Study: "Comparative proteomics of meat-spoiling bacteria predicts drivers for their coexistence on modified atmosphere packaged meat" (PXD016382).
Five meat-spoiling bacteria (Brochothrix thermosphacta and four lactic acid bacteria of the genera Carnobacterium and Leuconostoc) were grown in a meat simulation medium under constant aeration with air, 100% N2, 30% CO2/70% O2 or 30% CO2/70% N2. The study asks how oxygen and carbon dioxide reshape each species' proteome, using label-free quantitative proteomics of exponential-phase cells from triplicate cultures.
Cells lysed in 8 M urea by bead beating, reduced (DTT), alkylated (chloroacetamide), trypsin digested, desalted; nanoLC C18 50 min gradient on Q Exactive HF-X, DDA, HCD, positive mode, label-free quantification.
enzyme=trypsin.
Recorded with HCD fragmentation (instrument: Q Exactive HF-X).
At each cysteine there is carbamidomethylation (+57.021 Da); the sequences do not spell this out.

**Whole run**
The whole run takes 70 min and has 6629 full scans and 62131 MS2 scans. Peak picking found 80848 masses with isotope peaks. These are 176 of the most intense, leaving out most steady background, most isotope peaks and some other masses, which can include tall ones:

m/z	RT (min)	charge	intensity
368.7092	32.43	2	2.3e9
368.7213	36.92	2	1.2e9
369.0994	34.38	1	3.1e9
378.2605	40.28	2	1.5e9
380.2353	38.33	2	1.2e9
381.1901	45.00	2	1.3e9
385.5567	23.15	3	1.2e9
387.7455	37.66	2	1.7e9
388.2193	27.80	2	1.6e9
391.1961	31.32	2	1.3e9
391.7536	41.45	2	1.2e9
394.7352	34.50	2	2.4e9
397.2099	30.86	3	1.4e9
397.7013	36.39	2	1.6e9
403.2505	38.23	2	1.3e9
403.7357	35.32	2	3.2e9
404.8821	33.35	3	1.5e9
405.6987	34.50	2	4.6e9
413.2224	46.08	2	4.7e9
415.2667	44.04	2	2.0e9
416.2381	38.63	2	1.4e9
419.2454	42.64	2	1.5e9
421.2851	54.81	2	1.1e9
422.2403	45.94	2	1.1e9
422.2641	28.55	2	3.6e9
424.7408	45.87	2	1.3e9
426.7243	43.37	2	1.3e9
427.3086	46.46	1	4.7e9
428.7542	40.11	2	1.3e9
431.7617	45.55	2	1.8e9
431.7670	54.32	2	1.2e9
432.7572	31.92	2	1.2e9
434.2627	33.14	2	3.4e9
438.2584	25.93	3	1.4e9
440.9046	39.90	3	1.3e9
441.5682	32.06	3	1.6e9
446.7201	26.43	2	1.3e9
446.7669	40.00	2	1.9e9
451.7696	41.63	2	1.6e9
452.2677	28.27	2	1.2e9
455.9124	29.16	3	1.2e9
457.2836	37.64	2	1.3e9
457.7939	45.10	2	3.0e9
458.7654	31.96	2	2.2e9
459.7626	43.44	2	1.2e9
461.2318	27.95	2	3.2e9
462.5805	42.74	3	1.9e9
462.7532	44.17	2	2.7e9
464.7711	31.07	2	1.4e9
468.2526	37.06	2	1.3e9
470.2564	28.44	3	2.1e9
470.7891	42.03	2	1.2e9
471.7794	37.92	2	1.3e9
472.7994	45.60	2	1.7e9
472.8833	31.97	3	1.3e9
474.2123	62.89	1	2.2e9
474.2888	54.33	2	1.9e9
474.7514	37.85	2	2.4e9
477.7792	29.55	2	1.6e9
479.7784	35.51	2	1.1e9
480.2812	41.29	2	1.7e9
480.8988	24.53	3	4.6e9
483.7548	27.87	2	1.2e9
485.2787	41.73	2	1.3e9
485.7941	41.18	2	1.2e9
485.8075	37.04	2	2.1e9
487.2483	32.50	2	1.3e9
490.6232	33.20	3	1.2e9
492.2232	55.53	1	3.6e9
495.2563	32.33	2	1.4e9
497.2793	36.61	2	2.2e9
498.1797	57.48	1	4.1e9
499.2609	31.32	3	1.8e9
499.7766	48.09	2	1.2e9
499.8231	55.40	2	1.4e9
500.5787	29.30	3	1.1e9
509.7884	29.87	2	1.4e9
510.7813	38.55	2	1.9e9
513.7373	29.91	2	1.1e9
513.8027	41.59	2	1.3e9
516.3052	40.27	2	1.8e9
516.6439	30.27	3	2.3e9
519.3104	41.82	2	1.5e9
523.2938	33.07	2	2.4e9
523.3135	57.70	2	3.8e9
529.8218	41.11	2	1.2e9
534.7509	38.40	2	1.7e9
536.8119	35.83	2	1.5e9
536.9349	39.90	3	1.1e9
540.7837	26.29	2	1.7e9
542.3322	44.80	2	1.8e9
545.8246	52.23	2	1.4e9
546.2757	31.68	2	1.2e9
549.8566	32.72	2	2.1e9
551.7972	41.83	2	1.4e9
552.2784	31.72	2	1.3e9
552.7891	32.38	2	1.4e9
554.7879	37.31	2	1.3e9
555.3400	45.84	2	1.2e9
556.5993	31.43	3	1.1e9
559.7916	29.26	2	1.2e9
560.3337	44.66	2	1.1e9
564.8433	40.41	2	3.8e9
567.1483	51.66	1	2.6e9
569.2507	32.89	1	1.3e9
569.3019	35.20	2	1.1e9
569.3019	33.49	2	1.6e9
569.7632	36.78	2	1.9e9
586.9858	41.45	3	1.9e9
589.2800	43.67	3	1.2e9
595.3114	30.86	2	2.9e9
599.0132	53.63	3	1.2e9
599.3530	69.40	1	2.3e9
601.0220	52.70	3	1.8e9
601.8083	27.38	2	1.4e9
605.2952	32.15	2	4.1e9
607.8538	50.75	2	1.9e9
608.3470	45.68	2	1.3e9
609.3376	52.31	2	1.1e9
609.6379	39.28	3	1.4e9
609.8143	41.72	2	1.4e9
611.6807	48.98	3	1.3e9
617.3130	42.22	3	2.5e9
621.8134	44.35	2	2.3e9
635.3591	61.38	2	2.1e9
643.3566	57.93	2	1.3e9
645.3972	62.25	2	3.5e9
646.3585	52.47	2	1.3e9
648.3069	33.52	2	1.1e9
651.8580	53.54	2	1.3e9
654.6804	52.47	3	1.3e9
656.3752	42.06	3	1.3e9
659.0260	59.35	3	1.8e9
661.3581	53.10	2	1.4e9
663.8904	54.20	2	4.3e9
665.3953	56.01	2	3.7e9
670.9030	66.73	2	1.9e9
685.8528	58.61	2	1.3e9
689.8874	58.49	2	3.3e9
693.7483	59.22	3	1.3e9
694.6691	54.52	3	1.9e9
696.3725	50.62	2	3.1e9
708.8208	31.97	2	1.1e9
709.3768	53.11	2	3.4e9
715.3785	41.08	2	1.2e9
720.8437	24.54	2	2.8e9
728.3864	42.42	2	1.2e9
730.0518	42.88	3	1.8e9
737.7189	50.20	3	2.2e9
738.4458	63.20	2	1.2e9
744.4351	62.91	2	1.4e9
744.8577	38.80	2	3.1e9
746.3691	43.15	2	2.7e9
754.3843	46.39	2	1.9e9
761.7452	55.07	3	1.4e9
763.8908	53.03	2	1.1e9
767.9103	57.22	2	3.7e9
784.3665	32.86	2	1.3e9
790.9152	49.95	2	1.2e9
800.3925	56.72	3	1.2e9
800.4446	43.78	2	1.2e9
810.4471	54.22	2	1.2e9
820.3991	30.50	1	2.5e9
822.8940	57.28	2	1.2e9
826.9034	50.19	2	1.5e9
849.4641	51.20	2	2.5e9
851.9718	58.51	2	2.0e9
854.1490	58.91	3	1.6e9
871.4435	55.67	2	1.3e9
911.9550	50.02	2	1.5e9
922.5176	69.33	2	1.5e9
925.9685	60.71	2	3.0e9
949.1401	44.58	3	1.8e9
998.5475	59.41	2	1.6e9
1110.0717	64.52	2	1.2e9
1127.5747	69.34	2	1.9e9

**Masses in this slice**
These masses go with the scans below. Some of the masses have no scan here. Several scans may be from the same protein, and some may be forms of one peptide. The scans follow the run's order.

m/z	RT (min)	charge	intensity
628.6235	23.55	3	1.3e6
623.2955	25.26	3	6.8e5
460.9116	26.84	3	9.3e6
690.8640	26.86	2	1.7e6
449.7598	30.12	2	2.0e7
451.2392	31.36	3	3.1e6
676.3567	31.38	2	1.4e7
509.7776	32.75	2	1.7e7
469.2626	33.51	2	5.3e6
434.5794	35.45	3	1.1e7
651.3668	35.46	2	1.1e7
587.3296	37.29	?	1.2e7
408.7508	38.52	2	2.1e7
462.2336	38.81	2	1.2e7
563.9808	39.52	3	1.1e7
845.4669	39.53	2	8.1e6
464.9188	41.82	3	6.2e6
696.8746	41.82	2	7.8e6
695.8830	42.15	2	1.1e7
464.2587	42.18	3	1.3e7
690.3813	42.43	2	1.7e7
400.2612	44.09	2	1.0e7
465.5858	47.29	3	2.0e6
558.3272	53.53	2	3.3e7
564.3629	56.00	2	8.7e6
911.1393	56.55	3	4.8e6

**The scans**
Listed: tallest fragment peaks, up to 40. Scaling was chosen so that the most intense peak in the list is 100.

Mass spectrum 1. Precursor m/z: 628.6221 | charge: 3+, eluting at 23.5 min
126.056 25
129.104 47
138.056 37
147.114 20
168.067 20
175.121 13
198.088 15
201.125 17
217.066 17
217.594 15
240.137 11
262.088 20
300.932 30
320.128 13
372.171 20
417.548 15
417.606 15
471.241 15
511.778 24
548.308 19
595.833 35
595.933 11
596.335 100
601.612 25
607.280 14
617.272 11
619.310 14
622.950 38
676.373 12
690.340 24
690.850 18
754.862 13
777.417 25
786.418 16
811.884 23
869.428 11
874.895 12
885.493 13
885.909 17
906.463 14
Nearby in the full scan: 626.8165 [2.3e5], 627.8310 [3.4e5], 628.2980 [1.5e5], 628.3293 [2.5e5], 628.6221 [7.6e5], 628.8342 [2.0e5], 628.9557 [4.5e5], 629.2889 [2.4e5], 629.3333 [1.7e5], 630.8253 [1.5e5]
Ions assigned: 129.104 = y1-H2O; 622.950 = p-NH3^3+; 777.417 = y7; 690.340 = y12^2+; 811.884 = y14^2+; 262.088 = b2; 147.114 = y1; 548.308 = y5; 198.088 = b2-CH4SO; 906.463 = y8; 754.862 = y13^2+; 676.373 = y6
Proposed peptide: M(ox)NNESEEKETQLNSSK (prob. 0.99)
Protein: S41 family peptidase (RAK27_17835, A0AAW9JUJ5)

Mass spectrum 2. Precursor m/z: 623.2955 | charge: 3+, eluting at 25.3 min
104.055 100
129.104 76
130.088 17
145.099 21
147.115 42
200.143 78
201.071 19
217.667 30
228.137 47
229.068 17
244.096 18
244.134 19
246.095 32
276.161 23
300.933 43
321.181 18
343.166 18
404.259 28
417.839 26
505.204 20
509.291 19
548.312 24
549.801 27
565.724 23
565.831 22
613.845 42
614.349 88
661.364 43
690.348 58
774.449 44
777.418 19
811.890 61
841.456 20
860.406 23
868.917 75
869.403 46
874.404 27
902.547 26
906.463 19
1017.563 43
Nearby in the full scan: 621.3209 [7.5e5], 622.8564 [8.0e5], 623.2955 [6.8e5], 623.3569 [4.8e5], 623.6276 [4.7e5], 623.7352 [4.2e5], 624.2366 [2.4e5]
Against scan 1, the neutral mass is about 15.98 Da lighter. Recurring here: that scan's y1, y5, y7, y8, y12^2+ and y14^2+.
Ions assigned: 104.055 = Imm-M; 129.104 = y1-H2O; 868.917 = y15^2+; 811.890 = y14^2+; 690.348 = y12^2+; 147.115 = y1; 246.095 = b2; 548.312 = y5; 860.406 = y15-NH3^2+; 906.463 = y8; 777.418 = y7; 321.181 = y3; 130.088 = y1-NH3; 229.068 = b2-NH3
Proposed peptide: MNNESEEKETQLNSSK (prob. 0.90)
Protein: S41 family peptidase (RAK27_17835, A0AAW9JUJ5)

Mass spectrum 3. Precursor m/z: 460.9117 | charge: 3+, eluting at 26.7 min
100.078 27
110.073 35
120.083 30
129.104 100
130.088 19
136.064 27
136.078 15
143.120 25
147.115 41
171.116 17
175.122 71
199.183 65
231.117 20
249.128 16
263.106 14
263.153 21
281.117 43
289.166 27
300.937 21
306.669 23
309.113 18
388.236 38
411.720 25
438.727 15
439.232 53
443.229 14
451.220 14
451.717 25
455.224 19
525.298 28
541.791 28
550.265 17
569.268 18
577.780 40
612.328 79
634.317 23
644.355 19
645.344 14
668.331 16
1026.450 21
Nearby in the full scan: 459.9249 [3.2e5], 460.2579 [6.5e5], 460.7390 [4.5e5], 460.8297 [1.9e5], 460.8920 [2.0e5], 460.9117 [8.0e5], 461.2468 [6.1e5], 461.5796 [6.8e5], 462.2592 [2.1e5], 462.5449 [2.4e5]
Ions assigned: 129.104 = y1-H2O; 199.183 = a2; 439.232 = y3; 147.115 = y1; 577.780 = y9^2+; 634.317 = y10^2+; 1026.450 = y8; 130.088 = y1-NH3; 569.268 = y9-NH3^2+; 550.265 = y4-NH3; 668.331 = y5; 136.078 = Imm-Y
Proposed peptide: LIKENDTQYEK (prob. 0.99)
Protein: S41 family peptidase (RAK27_17835, A0AAW9JUJ5)

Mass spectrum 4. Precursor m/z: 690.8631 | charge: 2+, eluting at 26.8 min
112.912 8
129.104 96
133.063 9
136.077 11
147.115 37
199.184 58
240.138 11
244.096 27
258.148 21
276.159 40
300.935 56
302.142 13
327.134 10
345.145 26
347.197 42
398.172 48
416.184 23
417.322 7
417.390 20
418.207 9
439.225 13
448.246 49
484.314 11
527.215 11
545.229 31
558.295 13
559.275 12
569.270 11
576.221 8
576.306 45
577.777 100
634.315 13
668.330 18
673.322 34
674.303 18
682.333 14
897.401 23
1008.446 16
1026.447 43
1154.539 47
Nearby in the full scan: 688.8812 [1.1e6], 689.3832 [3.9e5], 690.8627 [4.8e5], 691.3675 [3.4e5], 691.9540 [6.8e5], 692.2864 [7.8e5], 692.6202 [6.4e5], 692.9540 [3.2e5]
Same neutral mass as scan 3, at another charge and at about the same time. Recurring here: that scan's y1, y3, y5, y8, y9^2+ and y10^2+.
Ions assigned: 577.777 = y9^2+; 129.104 = y1-H2O; 199.184 = a2; 1154.539 = y9; 1026.447 = y8; 276.159 = y2; 147.115 = y1; 244.096 = internal-EN; 345.145 = internal-DTQ; 897.401 = y7; 258.148 = y2-H2O; 668.330 = y5; 1008.446 = y8-H2O; 682.333 = p-NH3^2+; 634.315 = y10^2+; 439.225 = y3; 484.314 = b4; 569.270 = y9-NH3^2+; 136.077 = Imm-Y; 327.134 = internal-DTQ-H2O
Proposed peptide: LIKENDTQYEK (prob. 0.99)
Protein: S41 family peptidase (RAK27_17835, A0AAW9JUJ5)

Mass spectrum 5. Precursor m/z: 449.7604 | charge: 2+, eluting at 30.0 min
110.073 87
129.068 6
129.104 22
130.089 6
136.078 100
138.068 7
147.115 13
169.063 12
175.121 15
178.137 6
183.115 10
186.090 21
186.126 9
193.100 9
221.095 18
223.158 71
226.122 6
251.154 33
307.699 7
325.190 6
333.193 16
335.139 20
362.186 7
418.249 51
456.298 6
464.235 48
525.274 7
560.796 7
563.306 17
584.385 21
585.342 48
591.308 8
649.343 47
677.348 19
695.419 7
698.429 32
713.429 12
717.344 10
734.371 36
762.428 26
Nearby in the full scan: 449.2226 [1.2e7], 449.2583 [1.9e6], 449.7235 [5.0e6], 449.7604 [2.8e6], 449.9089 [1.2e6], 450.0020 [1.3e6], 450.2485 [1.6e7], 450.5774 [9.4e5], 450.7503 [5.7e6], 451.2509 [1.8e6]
Ions assigned: 734.371 = b7-H2O; 584.385 = y5; 186.090 = b2; 147.115 = y1; 713.429 = y6; 169.063 = b2-NH3; 695.419 = y6-H2O; 130.089 = y1-NH3
Proposed peptide: GQEPQVIK (prob. 0.90)
Protein: S41 family peptidase (RAK27_17835, A0AAW9JUJ5)

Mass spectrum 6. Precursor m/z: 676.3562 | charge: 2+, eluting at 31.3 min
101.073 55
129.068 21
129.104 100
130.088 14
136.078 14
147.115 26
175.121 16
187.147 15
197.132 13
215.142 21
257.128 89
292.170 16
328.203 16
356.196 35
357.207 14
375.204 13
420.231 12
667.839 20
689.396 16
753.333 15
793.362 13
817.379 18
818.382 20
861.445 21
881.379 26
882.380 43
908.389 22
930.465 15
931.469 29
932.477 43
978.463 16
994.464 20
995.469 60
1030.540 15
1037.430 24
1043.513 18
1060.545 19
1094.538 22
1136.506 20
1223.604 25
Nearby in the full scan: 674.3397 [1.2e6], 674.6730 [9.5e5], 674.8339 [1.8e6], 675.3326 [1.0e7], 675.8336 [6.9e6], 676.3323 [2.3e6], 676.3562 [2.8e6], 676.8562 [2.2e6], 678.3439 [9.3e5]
Ions assigned: 129.104 = y1-H2O; 257.128 = internal-QAG; 101.073 = Imm-Q; 932.477 = y9; 147.115 = y1; 1223.604 = y11; 861.445 = y8; 667.839 = p-NH3^2+; 1060.545 = y10; 1043.513 = y10-NH3; 689.396 = y6; 292.170 = b2; 978.463 = b9; 136.078 = Imm-Y; 130.088 = y1-NH3; 420.231 = b3
Proposed peptide: KYQAGDLSDQVK (prob. 0.99)
Protein: S41 family peptidase (RAK27_17835, A0AAW9JUJ5)

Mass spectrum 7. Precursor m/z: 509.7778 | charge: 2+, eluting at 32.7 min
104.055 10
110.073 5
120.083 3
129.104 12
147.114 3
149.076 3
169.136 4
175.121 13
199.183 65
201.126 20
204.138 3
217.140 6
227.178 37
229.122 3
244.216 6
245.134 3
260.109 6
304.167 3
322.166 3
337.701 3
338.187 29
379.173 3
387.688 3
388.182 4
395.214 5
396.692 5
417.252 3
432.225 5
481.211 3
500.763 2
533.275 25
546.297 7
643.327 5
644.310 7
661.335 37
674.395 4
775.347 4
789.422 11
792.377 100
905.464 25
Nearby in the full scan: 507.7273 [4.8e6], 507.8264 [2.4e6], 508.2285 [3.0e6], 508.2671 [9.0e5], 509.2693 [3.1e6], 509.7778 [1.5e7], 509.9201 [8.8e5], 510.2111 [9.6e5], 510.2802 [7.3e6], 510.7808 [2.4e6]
Ions assigned: 792.377 = y6; 199.183 = a2; 661.335 = y5; 227.178 = b2; 533.275 = y4; 905.464 = y7; 175.121 = y1; 104.055 = Imm-M; 644.310 = y5-NH3; 260.109 = internal-MQ; 217.140 = internal-LM-CO; 396.692 = y6^2+; 432.225 = y3; 643.327 = y5-H2O; 388.182 = y6-NH3^2+; 775.347 = y6-NH3; 304.167 = y2; 387.688 = y6-H2O^2+; 322.166 = y5-H2O^2+; 245.134 = internal-LM
Proposed peptide: ILMQTQER (prob. 0.99)
Protein: S41 family peptidase (RAK27_17835, A0AAW9JUJ5)

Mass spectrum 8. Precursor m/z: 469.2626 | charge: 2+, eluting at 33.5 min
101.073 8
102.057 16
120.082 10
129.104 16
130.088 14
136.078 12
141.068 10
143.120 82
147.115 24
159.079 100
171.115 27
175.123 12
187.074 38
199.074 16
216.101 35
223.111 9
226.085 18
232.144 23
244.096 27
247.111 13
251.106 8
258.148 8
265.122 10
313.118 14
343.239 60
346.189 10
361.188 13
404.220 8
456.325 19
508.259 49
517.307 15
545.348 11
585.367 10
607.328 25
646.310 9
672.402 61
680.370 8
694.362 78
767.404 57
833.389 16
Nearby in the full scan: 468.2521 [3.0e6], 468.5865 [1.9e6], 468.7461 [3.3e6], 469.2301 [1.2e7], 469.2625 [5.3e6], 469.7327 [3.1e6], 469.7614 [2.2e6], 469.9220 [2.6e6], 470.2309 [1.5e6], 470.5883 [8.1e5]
Ions assigned: 143.120 = a2; 767.404 = y6; 171.115 = b2; 147.115 = y1; 102.057 = Imm-E; 129.104 = y1-H2O; 517.307 = y4; 130.088 = y1-NH3; 136.078 = Imm-Y; 101.073 = Imm-Q; 258.148 = b3; 680.370 = y5; 404.220 = y3
Proposed peptide: AVSYLQEK (prob. 0.90)
Protein: S41 family peptidase (RAK27_17835, A0AAW9JUJ5)
Likely also present: NESVFEGR, charge 2, m/z 469.23; its peaks: 175.123 = y1; 232.144 = y2; 244.096 = b2; 361.188 = y3; 508.259 = y4; 607.328 = y5; 694.362 = y6

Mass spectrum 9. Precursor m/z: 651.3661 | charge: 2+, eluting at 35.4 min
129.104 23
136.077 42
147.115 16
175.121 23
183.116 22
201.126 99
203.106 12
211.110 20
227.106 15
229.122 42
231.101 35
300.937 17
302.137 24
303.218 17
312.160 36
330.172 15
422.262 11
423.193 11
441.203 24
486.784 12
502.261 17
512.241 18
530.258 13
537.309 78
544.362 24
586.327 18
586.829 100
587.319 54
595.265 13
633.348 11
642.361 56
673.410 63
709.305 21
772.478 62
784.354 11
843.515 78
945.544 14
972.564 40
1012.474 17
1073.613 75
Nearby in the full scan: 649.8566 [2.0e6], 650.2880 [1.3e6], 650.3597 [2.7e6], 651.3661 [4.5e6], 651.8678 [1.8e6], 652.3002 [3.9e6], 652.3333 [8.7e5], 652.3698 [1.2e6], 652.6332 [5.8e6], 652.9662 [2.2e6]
Ions assigned: 201.126 = a2; 843.515 = y7; 537.309 = y9^2+; 1073.613 = y9; 673.410 = y5; 772.478 = y6; 642.361 = p-H2O^2+; 229.122 = b2; 972.564 = y8; 312.160 = b3-H2O; 231.101 = internal-TE; 544.362 = y4; 302.137 = internal-TEA; 441.203 = b4-H2O; 129.104 = y1-H2O; 211.110 = b2-H2O; 512.241 = b5-H2O; 303.218 = y2; 502.261 = a5; 147.115 = y1; 330.172 = b3; 530.258 = b5; 203.106 = internal-TE-CO; 486.784 = y8^2+; 422.262 = y7^2+
Proposed peptide: EVTEAVEQLRK (prob. 0.99)
Protein: S41 family peptidase (RAK27_17835, A0AAW9JUJ5)

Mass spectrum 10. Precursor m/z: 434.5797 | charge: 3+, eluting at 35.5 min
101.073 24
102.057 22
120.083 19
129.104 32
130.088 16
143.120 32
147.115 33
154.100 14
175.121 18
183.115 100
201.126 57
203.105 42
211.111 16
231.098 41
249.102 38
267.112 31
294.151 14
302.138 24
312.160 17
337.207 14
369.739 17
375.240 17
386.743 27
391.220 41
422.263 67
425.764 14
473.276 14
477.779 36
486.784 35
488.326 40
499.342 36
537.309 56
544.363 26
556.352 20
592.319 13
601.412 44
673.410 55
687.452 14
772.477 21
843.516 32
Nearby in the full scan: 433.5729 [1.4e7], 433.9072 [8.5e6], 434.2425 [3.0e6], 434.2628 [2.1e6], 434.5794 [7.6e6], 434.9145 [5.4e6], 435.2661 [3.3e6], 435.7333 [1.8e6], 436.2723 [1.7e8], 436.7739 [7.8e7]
Same neutral mass as scan 9, in a different charge state and at about the same time. Shared peaks include scan 9's y1, y4, y5, y6, y7, y7^2+, y8^2+ and y9^2+.
Ions assigned: 422.263 = y7^2+; 201.126 = a2; 537.309 = y9^2+; 673.410 = y5; 477.779 = y8-H2O^2+; 486.784 = y8^2+; 147.115 = y1; 129.104 = y1-H2O; 843.516 = y7; 386.743 = y6^2+; 544.363 = y4; 302.138 = internal-TEA; 101.073 = Imm-Q; 102.057 = a1; 772.477 = y6; 312.160 = b3-H2O; 130.088 = y1-NH3; 211.111 = b2-H2O; 337.207 = y5^2+
Proposed peptide: EVTEAVEQLRK (prob. 0.99)
Protein: S41 family peptidase (RAK27_17835, A0AAW9JUJ5)

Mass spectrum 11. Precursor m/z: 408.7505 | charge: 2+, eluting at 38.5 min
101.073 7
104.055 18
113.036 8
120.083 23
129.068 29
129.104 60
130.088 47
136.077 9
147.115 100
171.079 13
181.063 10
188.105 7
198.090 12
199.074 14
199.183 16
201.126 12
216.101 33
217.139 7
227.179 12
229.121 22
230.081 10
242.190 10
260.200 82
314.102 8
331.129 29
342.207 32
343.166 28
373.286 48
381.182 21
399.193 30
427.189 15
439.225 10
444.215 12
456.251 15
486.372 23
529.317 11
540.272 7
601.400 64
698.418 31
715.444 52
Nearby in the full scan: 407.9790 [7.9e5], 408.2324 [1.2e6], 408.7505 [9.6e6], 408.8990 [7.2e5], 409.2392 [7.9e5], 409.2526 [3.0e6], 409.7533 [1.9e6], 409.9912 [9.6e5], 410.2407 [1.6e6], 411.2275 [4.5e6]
Ions assigned: 147.115 = y1; 260.200 = y2; 601.400 = y5; 129.104 = y1-H2O; 715.444 = y6; 373.286 = y3; 130.088 = y1-NH3; 216.101 = b2; 342.207 = internal-DII; 698.418 = y6-NH3; 331.129 = b3; 343.166 = internal-NDI; 486.372 = y4; 229.121 = internal-DI; 199.183 = internal-II-CO; 427.189 = b4-NH3; 456.251 = internal-NDII; 199.074 = b2-NH3; 444.215 = b4; 201.126 = internal-DI-CO; 227.179 = internal-II; 198.090 = b2-H2O; 242.190 = y2-H2O; 230.081 = internal-ND; 314.102 = b3-NH3; 540.272 = b5-NH3; 188.105 = a2
Proposed peptide: TNDIILK (prob. 0.99)
Protein: S41 family peptidase (RAK27_17835, A0AAW9JUJ5)

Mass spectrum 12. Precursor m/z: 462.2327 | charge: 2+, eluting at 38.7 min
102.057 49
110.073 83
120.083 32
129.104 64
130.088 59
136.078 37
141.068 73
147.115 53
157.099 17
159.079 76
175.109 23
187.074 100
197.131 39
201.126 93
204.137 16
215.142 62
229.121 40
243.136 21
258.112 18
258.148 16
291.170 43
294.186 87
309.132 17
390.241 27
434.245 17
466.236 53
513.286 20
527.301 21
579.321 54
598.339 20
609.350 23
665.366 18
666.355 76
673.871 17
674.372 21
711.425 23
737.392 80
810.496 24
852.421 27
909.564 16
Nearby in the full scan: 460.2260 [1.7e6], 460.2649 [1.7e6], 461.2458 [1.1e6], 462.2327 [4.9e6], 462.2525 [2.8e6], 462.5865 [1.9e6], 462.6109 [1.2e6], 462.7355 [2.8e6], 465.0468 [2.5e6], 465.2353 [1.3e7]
Ions assigned: 187.074 = b2; 201.126 = internal-SL; 294.186 = y2; 737.392 = y7; 666.355 = y6; 159.079 = a2; 129.104 = y1-H2O; 130.088 = y1-NH3; 579.321 = y5; 147.115 = y1; 466.236 = y4; 120.083 = Imm-F; 852.421 = y8; 258.112 = b3; 258.148 = internal-SLG
Proposed peptide: ADASLGDFK (prob. 0.99)
Protein: S41 family peptidase (RAK27_17835, A0AAW9JUJ5)

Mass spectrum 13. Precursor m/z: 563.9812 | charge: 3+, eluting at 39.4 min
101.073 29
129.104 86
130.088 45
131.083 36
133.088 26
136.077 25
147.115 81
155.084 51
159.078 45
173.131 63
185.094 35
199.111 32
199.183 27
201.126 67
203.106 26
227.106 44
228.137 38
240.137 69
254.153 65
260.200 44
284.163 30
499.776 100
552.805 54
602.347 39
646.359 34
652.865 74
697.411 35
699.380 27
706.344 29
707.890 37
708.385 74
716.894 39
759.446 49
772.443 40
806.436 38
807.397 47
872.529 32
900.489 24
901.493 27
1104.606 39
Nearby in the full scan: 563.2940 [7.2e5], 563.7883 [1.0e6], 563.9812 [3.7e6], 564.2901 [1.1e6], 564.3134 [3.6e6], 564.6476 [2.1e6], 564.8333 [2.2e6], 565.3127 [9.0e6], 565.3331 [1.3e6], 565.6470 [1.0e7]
Ions assigned: 129.104 = y1-H2O; 147.115 = y1; 652.865 = y12^2+; 708.385 = y13-NH3^2+; 240.137 = b3-H2O; 552.805 = y10^2+; 130.088 = y1-NH3; 159.078 = b2; 260.200 = y2; 1104.606 = y10; 716.894 = y13^2+; 806.436 = y7; 707.890 = y13-H2O^2+; 131.083 = a2; 101.073 = Imm-Q
Proposed peptide: GTVQTVANLSDKSELK (prob. 0.90)
Protein: S41 family peptidase (RAK27_17835, A0AAW9JUJ5)

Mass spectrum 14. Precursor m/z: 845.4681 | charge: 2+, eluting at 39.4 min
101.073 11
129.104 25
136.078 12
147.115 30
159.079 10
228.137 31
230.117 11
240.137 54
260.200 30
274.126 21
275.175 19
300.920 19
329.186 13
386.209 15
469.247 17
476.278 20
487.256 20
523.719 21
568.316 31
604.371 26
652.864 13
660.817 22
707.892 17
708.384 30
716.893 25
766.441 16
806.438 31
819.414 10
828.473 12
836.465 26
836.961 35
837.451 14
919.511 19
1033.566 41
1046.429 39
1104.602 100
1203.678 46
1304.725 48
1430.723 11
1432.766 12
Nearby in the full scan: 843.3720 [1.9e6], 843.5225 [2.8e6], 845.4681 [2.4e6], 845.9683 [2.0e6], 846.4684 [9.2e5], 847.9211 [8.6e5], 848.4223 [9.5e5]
The same neutral mass as scan 13, in a different charge state and at about the same time. The peaks in common include scan 13's b2, y1, y2, y7, y10, y12^2+ and y13^2+.
Ions assigned: 1104.602 = y10; 240.137 = b3-H2O; 1304.725 = y12; 1203.678 = y11; 1033.566 = y9; 836.961 = p-NH3^2+; 568.316 = b6-H2O; 806.438 = y7; 228.137 = internal-VQ; 147.115 = y1; 708.384 = y13-NH3^2+; 260.200 = y2; 836.465 = p-H2O^2+; 604.371 = y5; 716.893 = y13^2+; 129.104 = y1-H2O; 487.256 = b5; 476.278 = y4; 919.511 = y8; 707.892 = y13-H2O^2+; 469.247 = b5-H2O; 766.441 = y14^2+; 386.209 = b4; 652.864 = y12^2+; 329.186 = internal-TVQ; 1432.766 = y13; 101.073 = Imm-Q; 230.117 = internal-QT; 1430.723 = b14; 159.079 = b2
Proposed peptide: GTVQTVANLSDKSELK (prob. 0.99)
Protein: S41 family peptidase (RAK27_17835, A0AAW9JUJ5)

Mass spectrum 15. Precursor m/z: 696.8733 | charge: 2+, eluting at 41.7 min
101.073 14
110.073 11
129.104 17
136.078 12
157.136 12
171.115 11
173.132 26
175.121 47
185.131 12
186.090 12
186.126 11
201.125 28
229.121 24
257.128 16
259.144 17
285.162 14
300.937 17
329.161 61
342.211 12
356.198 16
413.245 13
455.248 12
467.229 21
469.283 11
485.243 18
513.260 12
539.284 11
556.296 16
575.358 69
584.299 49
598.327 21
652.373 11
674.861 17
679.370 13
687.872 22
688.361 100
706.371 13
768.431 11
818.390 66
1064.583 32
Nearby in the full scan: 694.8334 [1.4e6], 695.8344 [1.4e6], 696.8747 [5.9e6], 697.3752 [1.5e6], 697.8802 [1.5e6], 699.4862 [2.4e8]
Ions assigned: 688.361 = p-NH3^2+; 575.358 = y5; 818.390 = b7; 329.161 = b3; 175.121 = y1; 1064.583 = y9; 201.125 = internal-VT; 173.132 = internal-VT-CO; 687.872 = p-H2O^2+; 259.144 = y2-NH3; 556.296 = b5; 101.073 = Imm-Q
Proposed peptide: RGDQVFDVTVTR (prob. 0.90)
Protein: S41 family peptidase (RAK27_17835, A0AAW9JUJ5)

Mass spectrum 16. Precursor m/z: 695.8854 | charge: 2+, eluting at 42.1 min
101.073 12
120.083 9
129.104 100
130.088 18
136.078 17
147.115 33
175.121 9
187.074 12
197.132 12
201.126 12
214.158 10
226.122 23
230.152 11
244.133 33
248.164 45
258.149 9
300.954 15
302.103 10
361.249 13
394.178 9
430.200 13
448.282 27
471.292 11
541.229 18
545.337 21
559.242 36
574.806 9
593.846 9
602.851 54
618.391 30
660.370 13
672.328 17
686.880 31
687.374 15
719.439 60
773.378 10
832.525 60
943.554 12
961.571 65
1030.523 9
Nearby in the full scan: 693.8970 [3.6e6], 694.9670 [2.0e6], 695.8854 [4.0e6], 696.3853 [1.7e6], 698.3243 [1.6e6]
Ions assigned: 129.104 = y1-H2O; 961.571 = y9; 832.525 = y8; 719.439 = y7; 602.851 = y11^2+; 248.164 = y2; 559.242 = b5; 244.133 = internal-DK; 147.115 = y1; 686.880 = p-H2O^2+; 618.391 = y6; 448.282 = y4; 545.337 = y10^2+; 541.229 = b5-H2O; 130.088 = y1-NH3; 672.328 = b6; 687.374 = p-NH3^2+; 430.200 = b4; 660.370 = y12^2+; 361.249 = y3; 187.074 = b2; 201.126 = internal-LS; 943.554 = y9-H2O; 230.152 = y2-H2O; 773.378 = b7; 302.103 = b3; 258.149 = internal-KE; 593.846 = y11-H2O^2+; 1030.523 = b10
Proposed peptide: ADDKELTGLSLTK (prob. 0.99)
Protein: S41 family peptidase (RAK27_17835, A0AAW9JUJ5)

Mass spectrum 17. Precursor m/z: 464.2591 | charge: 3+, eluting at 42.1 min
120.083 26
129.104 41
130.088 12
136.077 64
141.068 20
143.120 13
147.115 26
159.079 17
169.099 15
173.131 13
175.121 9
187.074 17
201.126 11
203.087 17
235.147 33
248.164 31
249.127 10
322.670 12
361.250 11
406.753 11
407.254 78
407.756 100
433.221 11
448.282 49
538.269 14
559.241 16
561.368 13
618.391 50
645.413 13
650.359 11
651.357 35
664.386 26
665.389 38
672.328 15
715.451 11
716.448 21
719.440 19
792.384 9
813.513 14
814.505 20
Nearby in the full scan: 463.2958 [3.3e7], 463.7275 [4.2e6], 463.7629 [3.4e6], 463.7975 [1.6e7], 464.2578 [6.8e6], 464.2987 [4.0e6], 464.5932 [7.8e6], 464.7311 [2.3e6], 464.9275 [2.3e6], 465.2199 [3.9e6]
Same neutral mass as scan 16, in a different charge state and at about the same time. Shared peaks include scan 16's b5, b6, y1, y2, y3, y4, y6 and y7.
Ions assigned: 618.391 = y6; 448.282 = y4; 129.104 = y1-H2O; 651.357 = y12-H2O^2+; 248.164 = y2; 147.115 = y1; 719.440 = y7; 159.079 = a2; 187.074 = b2; 559.241 = b5; 672.328 = b6; 173.131 = internal-LS-CO; 561.368 = y5; 130.088 = y1-NH3; 201.126 = internal-LS; 361.250 = y3
Proposed peptide: ADDKELTGLSLTK (prob. 0.99)
Protein: S41 family peptidase (RAK27_17835, A0AAW9JUJ5)

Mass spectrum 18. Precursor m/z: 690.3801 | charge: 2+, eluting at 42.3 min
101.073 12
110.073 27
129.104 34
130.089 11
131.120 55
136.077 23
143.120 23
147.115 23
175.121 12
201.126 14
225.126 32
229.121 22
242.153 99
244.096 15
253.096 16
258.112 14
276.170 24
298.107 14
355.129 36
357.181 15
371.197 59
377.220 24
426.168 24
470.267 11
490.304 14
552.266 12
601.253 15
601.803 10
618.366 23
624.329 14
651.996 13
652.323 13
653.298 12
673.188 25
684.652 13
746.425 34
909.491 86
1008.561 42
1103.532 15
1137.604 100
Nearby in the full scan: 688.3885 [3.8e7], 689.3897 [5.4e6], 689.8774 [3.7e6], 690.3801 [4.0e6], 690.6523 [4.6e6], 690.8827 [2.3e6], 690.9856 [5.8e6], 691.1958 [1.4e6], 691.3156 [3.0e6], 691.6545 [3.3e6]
Ions assigned: 1137.604 = y9; 242.153 = b2; 909.491 = y7; 371.197 = b3; 1008.561 = y8; 746.425 = y6; 225.126 = b2-NH3; 276.170 = y2; 377.220 = y3; 618.366 = y5; 136.077 = Imm-Y; 229.121 = internal-EV; 357.181 = internal-QEV; 490.304 = y4; 258.112 = internal-QE; 201.126 = internal-EV-CO; 624.329 = y10-H2O^2+; 101.073 = Imm-Q; 175.121 = y1; 470.267 = b4
Proposed peptide: LQEVYQQLTTR as its M+1 isotope (prob. 0.99)
Protein: S41 family peptidase (RAK27_17835, A0AAW9JUJ5)

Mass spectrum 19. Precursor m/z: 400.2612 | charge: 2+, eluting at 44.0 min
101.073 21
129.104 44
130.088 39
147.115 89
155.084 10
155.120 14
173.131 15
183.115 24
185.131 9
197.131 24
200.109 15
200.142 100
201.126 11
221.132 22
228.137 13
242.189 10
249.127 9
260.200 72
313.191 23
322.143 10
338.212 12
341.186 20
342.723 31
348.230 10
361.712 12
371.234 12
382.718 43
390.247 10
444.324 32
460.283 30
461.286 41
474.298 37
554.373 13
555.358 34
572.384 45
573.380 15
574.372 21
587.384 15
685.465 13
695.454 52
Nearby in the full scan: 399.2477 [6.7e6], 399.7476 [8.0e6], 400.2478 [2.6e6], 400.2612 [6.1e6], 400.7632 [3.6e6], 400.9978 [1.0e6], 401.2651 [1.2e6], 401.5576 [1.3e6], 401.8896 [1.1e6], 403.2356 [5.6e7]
Ions assigned: 200.142 = a2; 147.115 = y1; 260.200 = y2; 572.384 = y5; 129.104 = y1-H2O; 130.088 = y1-NH3; 555.358 = y5-NH3; 444.324 = y4; 313.191 = internal-LQA; 101.073 = Imm-Q; 228.137 = b2; 685.465 = y6; 242.189 = y2-H2O; 185.131 = internal-AI
Proposed peptide: NLQAILK (prob. 0.99)
Protein: S41 family peptidase (RAK27_17835, A0AAW9JUJ5)

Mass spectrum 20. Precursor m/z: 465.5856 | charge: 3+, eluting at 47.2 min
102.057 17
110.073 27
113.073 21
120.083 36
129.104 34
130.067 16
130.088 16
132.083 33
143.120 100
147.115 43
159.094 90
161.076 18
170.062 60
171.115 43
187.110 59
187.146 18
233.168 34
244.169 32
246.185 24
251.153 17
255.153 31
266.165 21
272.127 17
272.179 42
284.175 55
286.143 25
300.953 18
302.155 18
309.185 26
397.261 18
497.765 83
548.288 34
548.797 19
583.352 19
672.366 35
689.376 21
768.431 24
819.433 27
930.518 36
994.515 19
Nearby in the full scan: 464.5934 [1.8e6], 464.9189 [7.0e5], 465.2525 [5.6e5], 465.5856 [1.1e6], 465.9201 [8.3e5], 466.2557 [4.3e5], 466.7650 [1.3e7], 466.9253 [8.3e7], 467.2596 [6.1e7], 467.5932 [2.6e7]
Ions assigned: 159.094 = Imm-W; 497.765 = y8^2+; 284.175 = y2; 147.115 = y1; 272.179 = a2; 548.288 = y9^2+; 129.104 = y1-H2O; 110.073 = Imm-H; 768.431 = y6; 266.165 = y2-H2O; 994.515 = y8; 397.261 = y3; 102.057 = Imm-E; 130.088 = y1-NH3
Proposed peptide: WLTPEGQWIHK (prob. 0.99)
Protein: S41 family peptidase (RAK27_17835, A0AAW9JUJ5)

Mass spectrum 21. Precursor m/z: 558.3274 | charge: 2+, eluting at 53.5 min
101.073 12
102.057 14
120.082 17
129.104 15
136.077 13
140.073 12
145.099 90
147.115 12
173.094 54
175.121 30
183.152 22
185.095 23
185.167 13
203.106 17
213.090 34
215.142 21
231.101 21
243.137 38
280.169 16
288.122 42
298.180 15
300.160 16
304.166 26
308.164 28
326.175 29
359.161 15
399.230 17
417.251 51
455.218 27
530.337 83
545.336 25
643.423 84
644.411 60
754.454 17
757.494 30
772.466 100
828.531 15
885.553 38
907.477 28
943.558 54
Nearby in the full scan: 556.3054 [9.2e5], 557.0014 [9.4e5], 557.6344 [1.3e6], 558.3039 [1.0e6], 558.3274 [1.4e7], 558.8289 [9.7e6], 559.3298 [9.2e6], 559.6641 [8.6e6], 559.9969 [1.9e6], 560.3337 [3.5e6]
Ions assigned: 145.099 = a2; 644.411 = y6; 173.094 = b2; 943.558 = y9; 288.122 = b3; 757.494 = y7; 545.336 = y5; 399.230 = internal-DALV; 300.160 = internal-DAL; 359.161 = b4; 828.531 = y8; 129.104 = y1-H2O; 147.115 = y1
Proposed peptide: TADALVADLVK (prob. 0.95)
Protein: S41 family peptidase (RAK27_17835, A0AAW9JUJ5)
Likely also present: ETIELLIER, charge 2, m/z 558.32; its peaks: 175.121 = y1; 231.101 = b2; 304.166 = y2; 417.251 = y3; 530.337 = y4; 643.423 = y5; 772.466 = y6; 885.553 = y7

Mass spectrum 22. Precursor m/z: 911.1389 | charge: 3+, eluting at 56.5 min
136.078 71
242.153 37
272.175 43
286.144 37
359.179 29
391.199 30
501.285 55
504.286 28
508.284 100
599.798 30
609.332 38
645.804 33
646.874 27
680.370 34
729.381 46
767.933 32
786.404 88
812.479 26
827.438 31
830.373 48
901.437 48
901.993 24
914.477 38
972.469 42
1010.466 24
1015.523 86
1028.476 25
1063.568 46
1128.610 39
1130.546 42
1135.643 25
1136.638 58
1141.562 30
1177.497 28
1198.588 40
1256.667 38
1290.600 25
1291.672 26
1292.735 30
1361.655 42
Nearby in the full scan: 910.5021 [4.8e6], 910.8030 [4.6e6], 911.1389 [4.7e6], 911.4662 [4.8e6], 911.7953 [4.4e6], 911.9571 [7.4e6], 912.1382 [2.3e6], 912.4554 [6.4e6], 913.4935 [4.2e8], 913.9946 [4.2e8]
Ions assigned: 508.284 = y4; 1015.523 = y9; 136.078 = Imm-Y; 830.373 = b7; 1361.655 = b12; 1198.588 = b11; 1128.610 = y10; 609.332 = y5; 914.477 = y8; 1256.667 = y11; 242.153 = internal-IQ; 680.370 = y6; 827.438 = y7; 1141.562 = b10; 599.798 = b11^2+; 1028.476 = b9; 1010.466 = b9-H2O
Proposed peptide: SRLDENDPTIGYIQITSFATPTYK as its M+1 isotope (prob. 0.99)
Protein: S41 family peptidase (RAK27_17835, A0AAW9JUJ5)

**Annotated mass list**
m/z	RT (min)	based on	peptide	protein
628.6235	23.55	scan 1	M(ox)NNESEEKETQLNSSK	S41 family peptidase (A0AAW9JUJ5)
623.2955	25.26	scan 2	MNNESEEKETQLNSSK	S41 family peptidase (A0AAW9JUJ5)
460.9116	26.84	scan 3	LIKENDTQYEK	S41 family peptidase (A0AAW9JUJ5)
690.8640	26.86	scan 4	LIKENDTQYEK	S41 family peptidase (A0AAW9JUJ5)
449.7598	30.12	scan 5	GQEPQVIK	S41 family peptidase (A0AAW9JUJ5)
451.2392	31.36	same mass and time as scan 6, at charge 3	KYQAGDLSDQVK	S41 family peptidase (A0AAW9JUJ5)
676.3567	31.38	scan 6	KYQAGDLSDQVK	S41 family peptidase (A0AAW9JUJ5)
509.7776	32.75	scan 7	ILMQTQER	S41 family peptidase (A0AAW9JUJ5)
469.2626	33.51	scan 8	AVSYLQEK	S41 family peptidase (A0AAW9JUJ5)
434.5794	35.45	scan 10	EVTEAVEQLRK	S41 family peptidase (A0AAW9JUJ5)
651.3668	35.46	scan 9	EVTEAVEQLRK	S41 family peptidase (A0AAW9JUJ5)
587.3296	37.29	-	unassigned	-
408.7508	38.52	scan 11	TNDIILK	S41 family peptidase (A0AAW9JUJ5)
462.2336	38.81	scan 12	ADASLGDFK	S41 family peptidase (A0AAW9JUJ5)
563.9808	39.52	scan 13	GTVQTVANLSDKSELK	S41 family peptidase (A0AAW9JUJ5)
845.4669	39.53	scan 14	GTVQTVANLSDKSELK	S41 family peptidase (A0AAW9JUJ5)
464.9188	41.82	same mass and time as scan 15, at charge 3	RGDQVFDVTVTR	S41 family peptidase (A0AAW9JUJ5)
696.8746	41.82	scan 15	RGDQVFDVTVTR	S41 family peptidase (A0AAW9JUJ5)
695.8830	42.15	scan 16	ADDKELTGLSLTK	S41 family peptidase (A0AAW9JUJ5)
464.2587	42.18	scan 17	ADDKELTGLSLTK	S41 family peptidase (A0AAW9JUJ5)
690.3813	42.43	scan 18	LQEVYQQLTTR as its M+1 isotope	S41 family peptidase (A0AAW9JUJ5)
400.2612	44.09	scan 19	NLQAILK	S41 family peptidase (A0AAW9JUJ5)
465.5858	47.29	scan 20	WLTPEGQWIHK	S41 family peptidase (A0AAW9JUJ5)
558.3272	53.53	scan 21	TADALVADLVK	S41 family peptidase (A0AAW9JUJ5)
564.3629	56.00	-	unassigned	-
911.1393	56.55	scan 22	SRLDENDPTIGYIQITSFATPTYK as its M+1 isotope	S41 family peptidase (A0AAW9JUJ5)

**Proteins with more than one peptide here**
- Scans 1, 2, 3, 4, 5, 6, 7, 8, 9, 10, 11, 12, 13, 14, 15, 16, 17, 18, 19, 20, 21 and 22: 17 peptides of S41 family peptidase (RAK27_17835, A0AAW9JUJ5). These scans cover residues 1-16, 71-81, 159-178, 197-208, 218-252, 286-310, 351-366, 372-382, 407-425 and 465-494 of its 494 residues.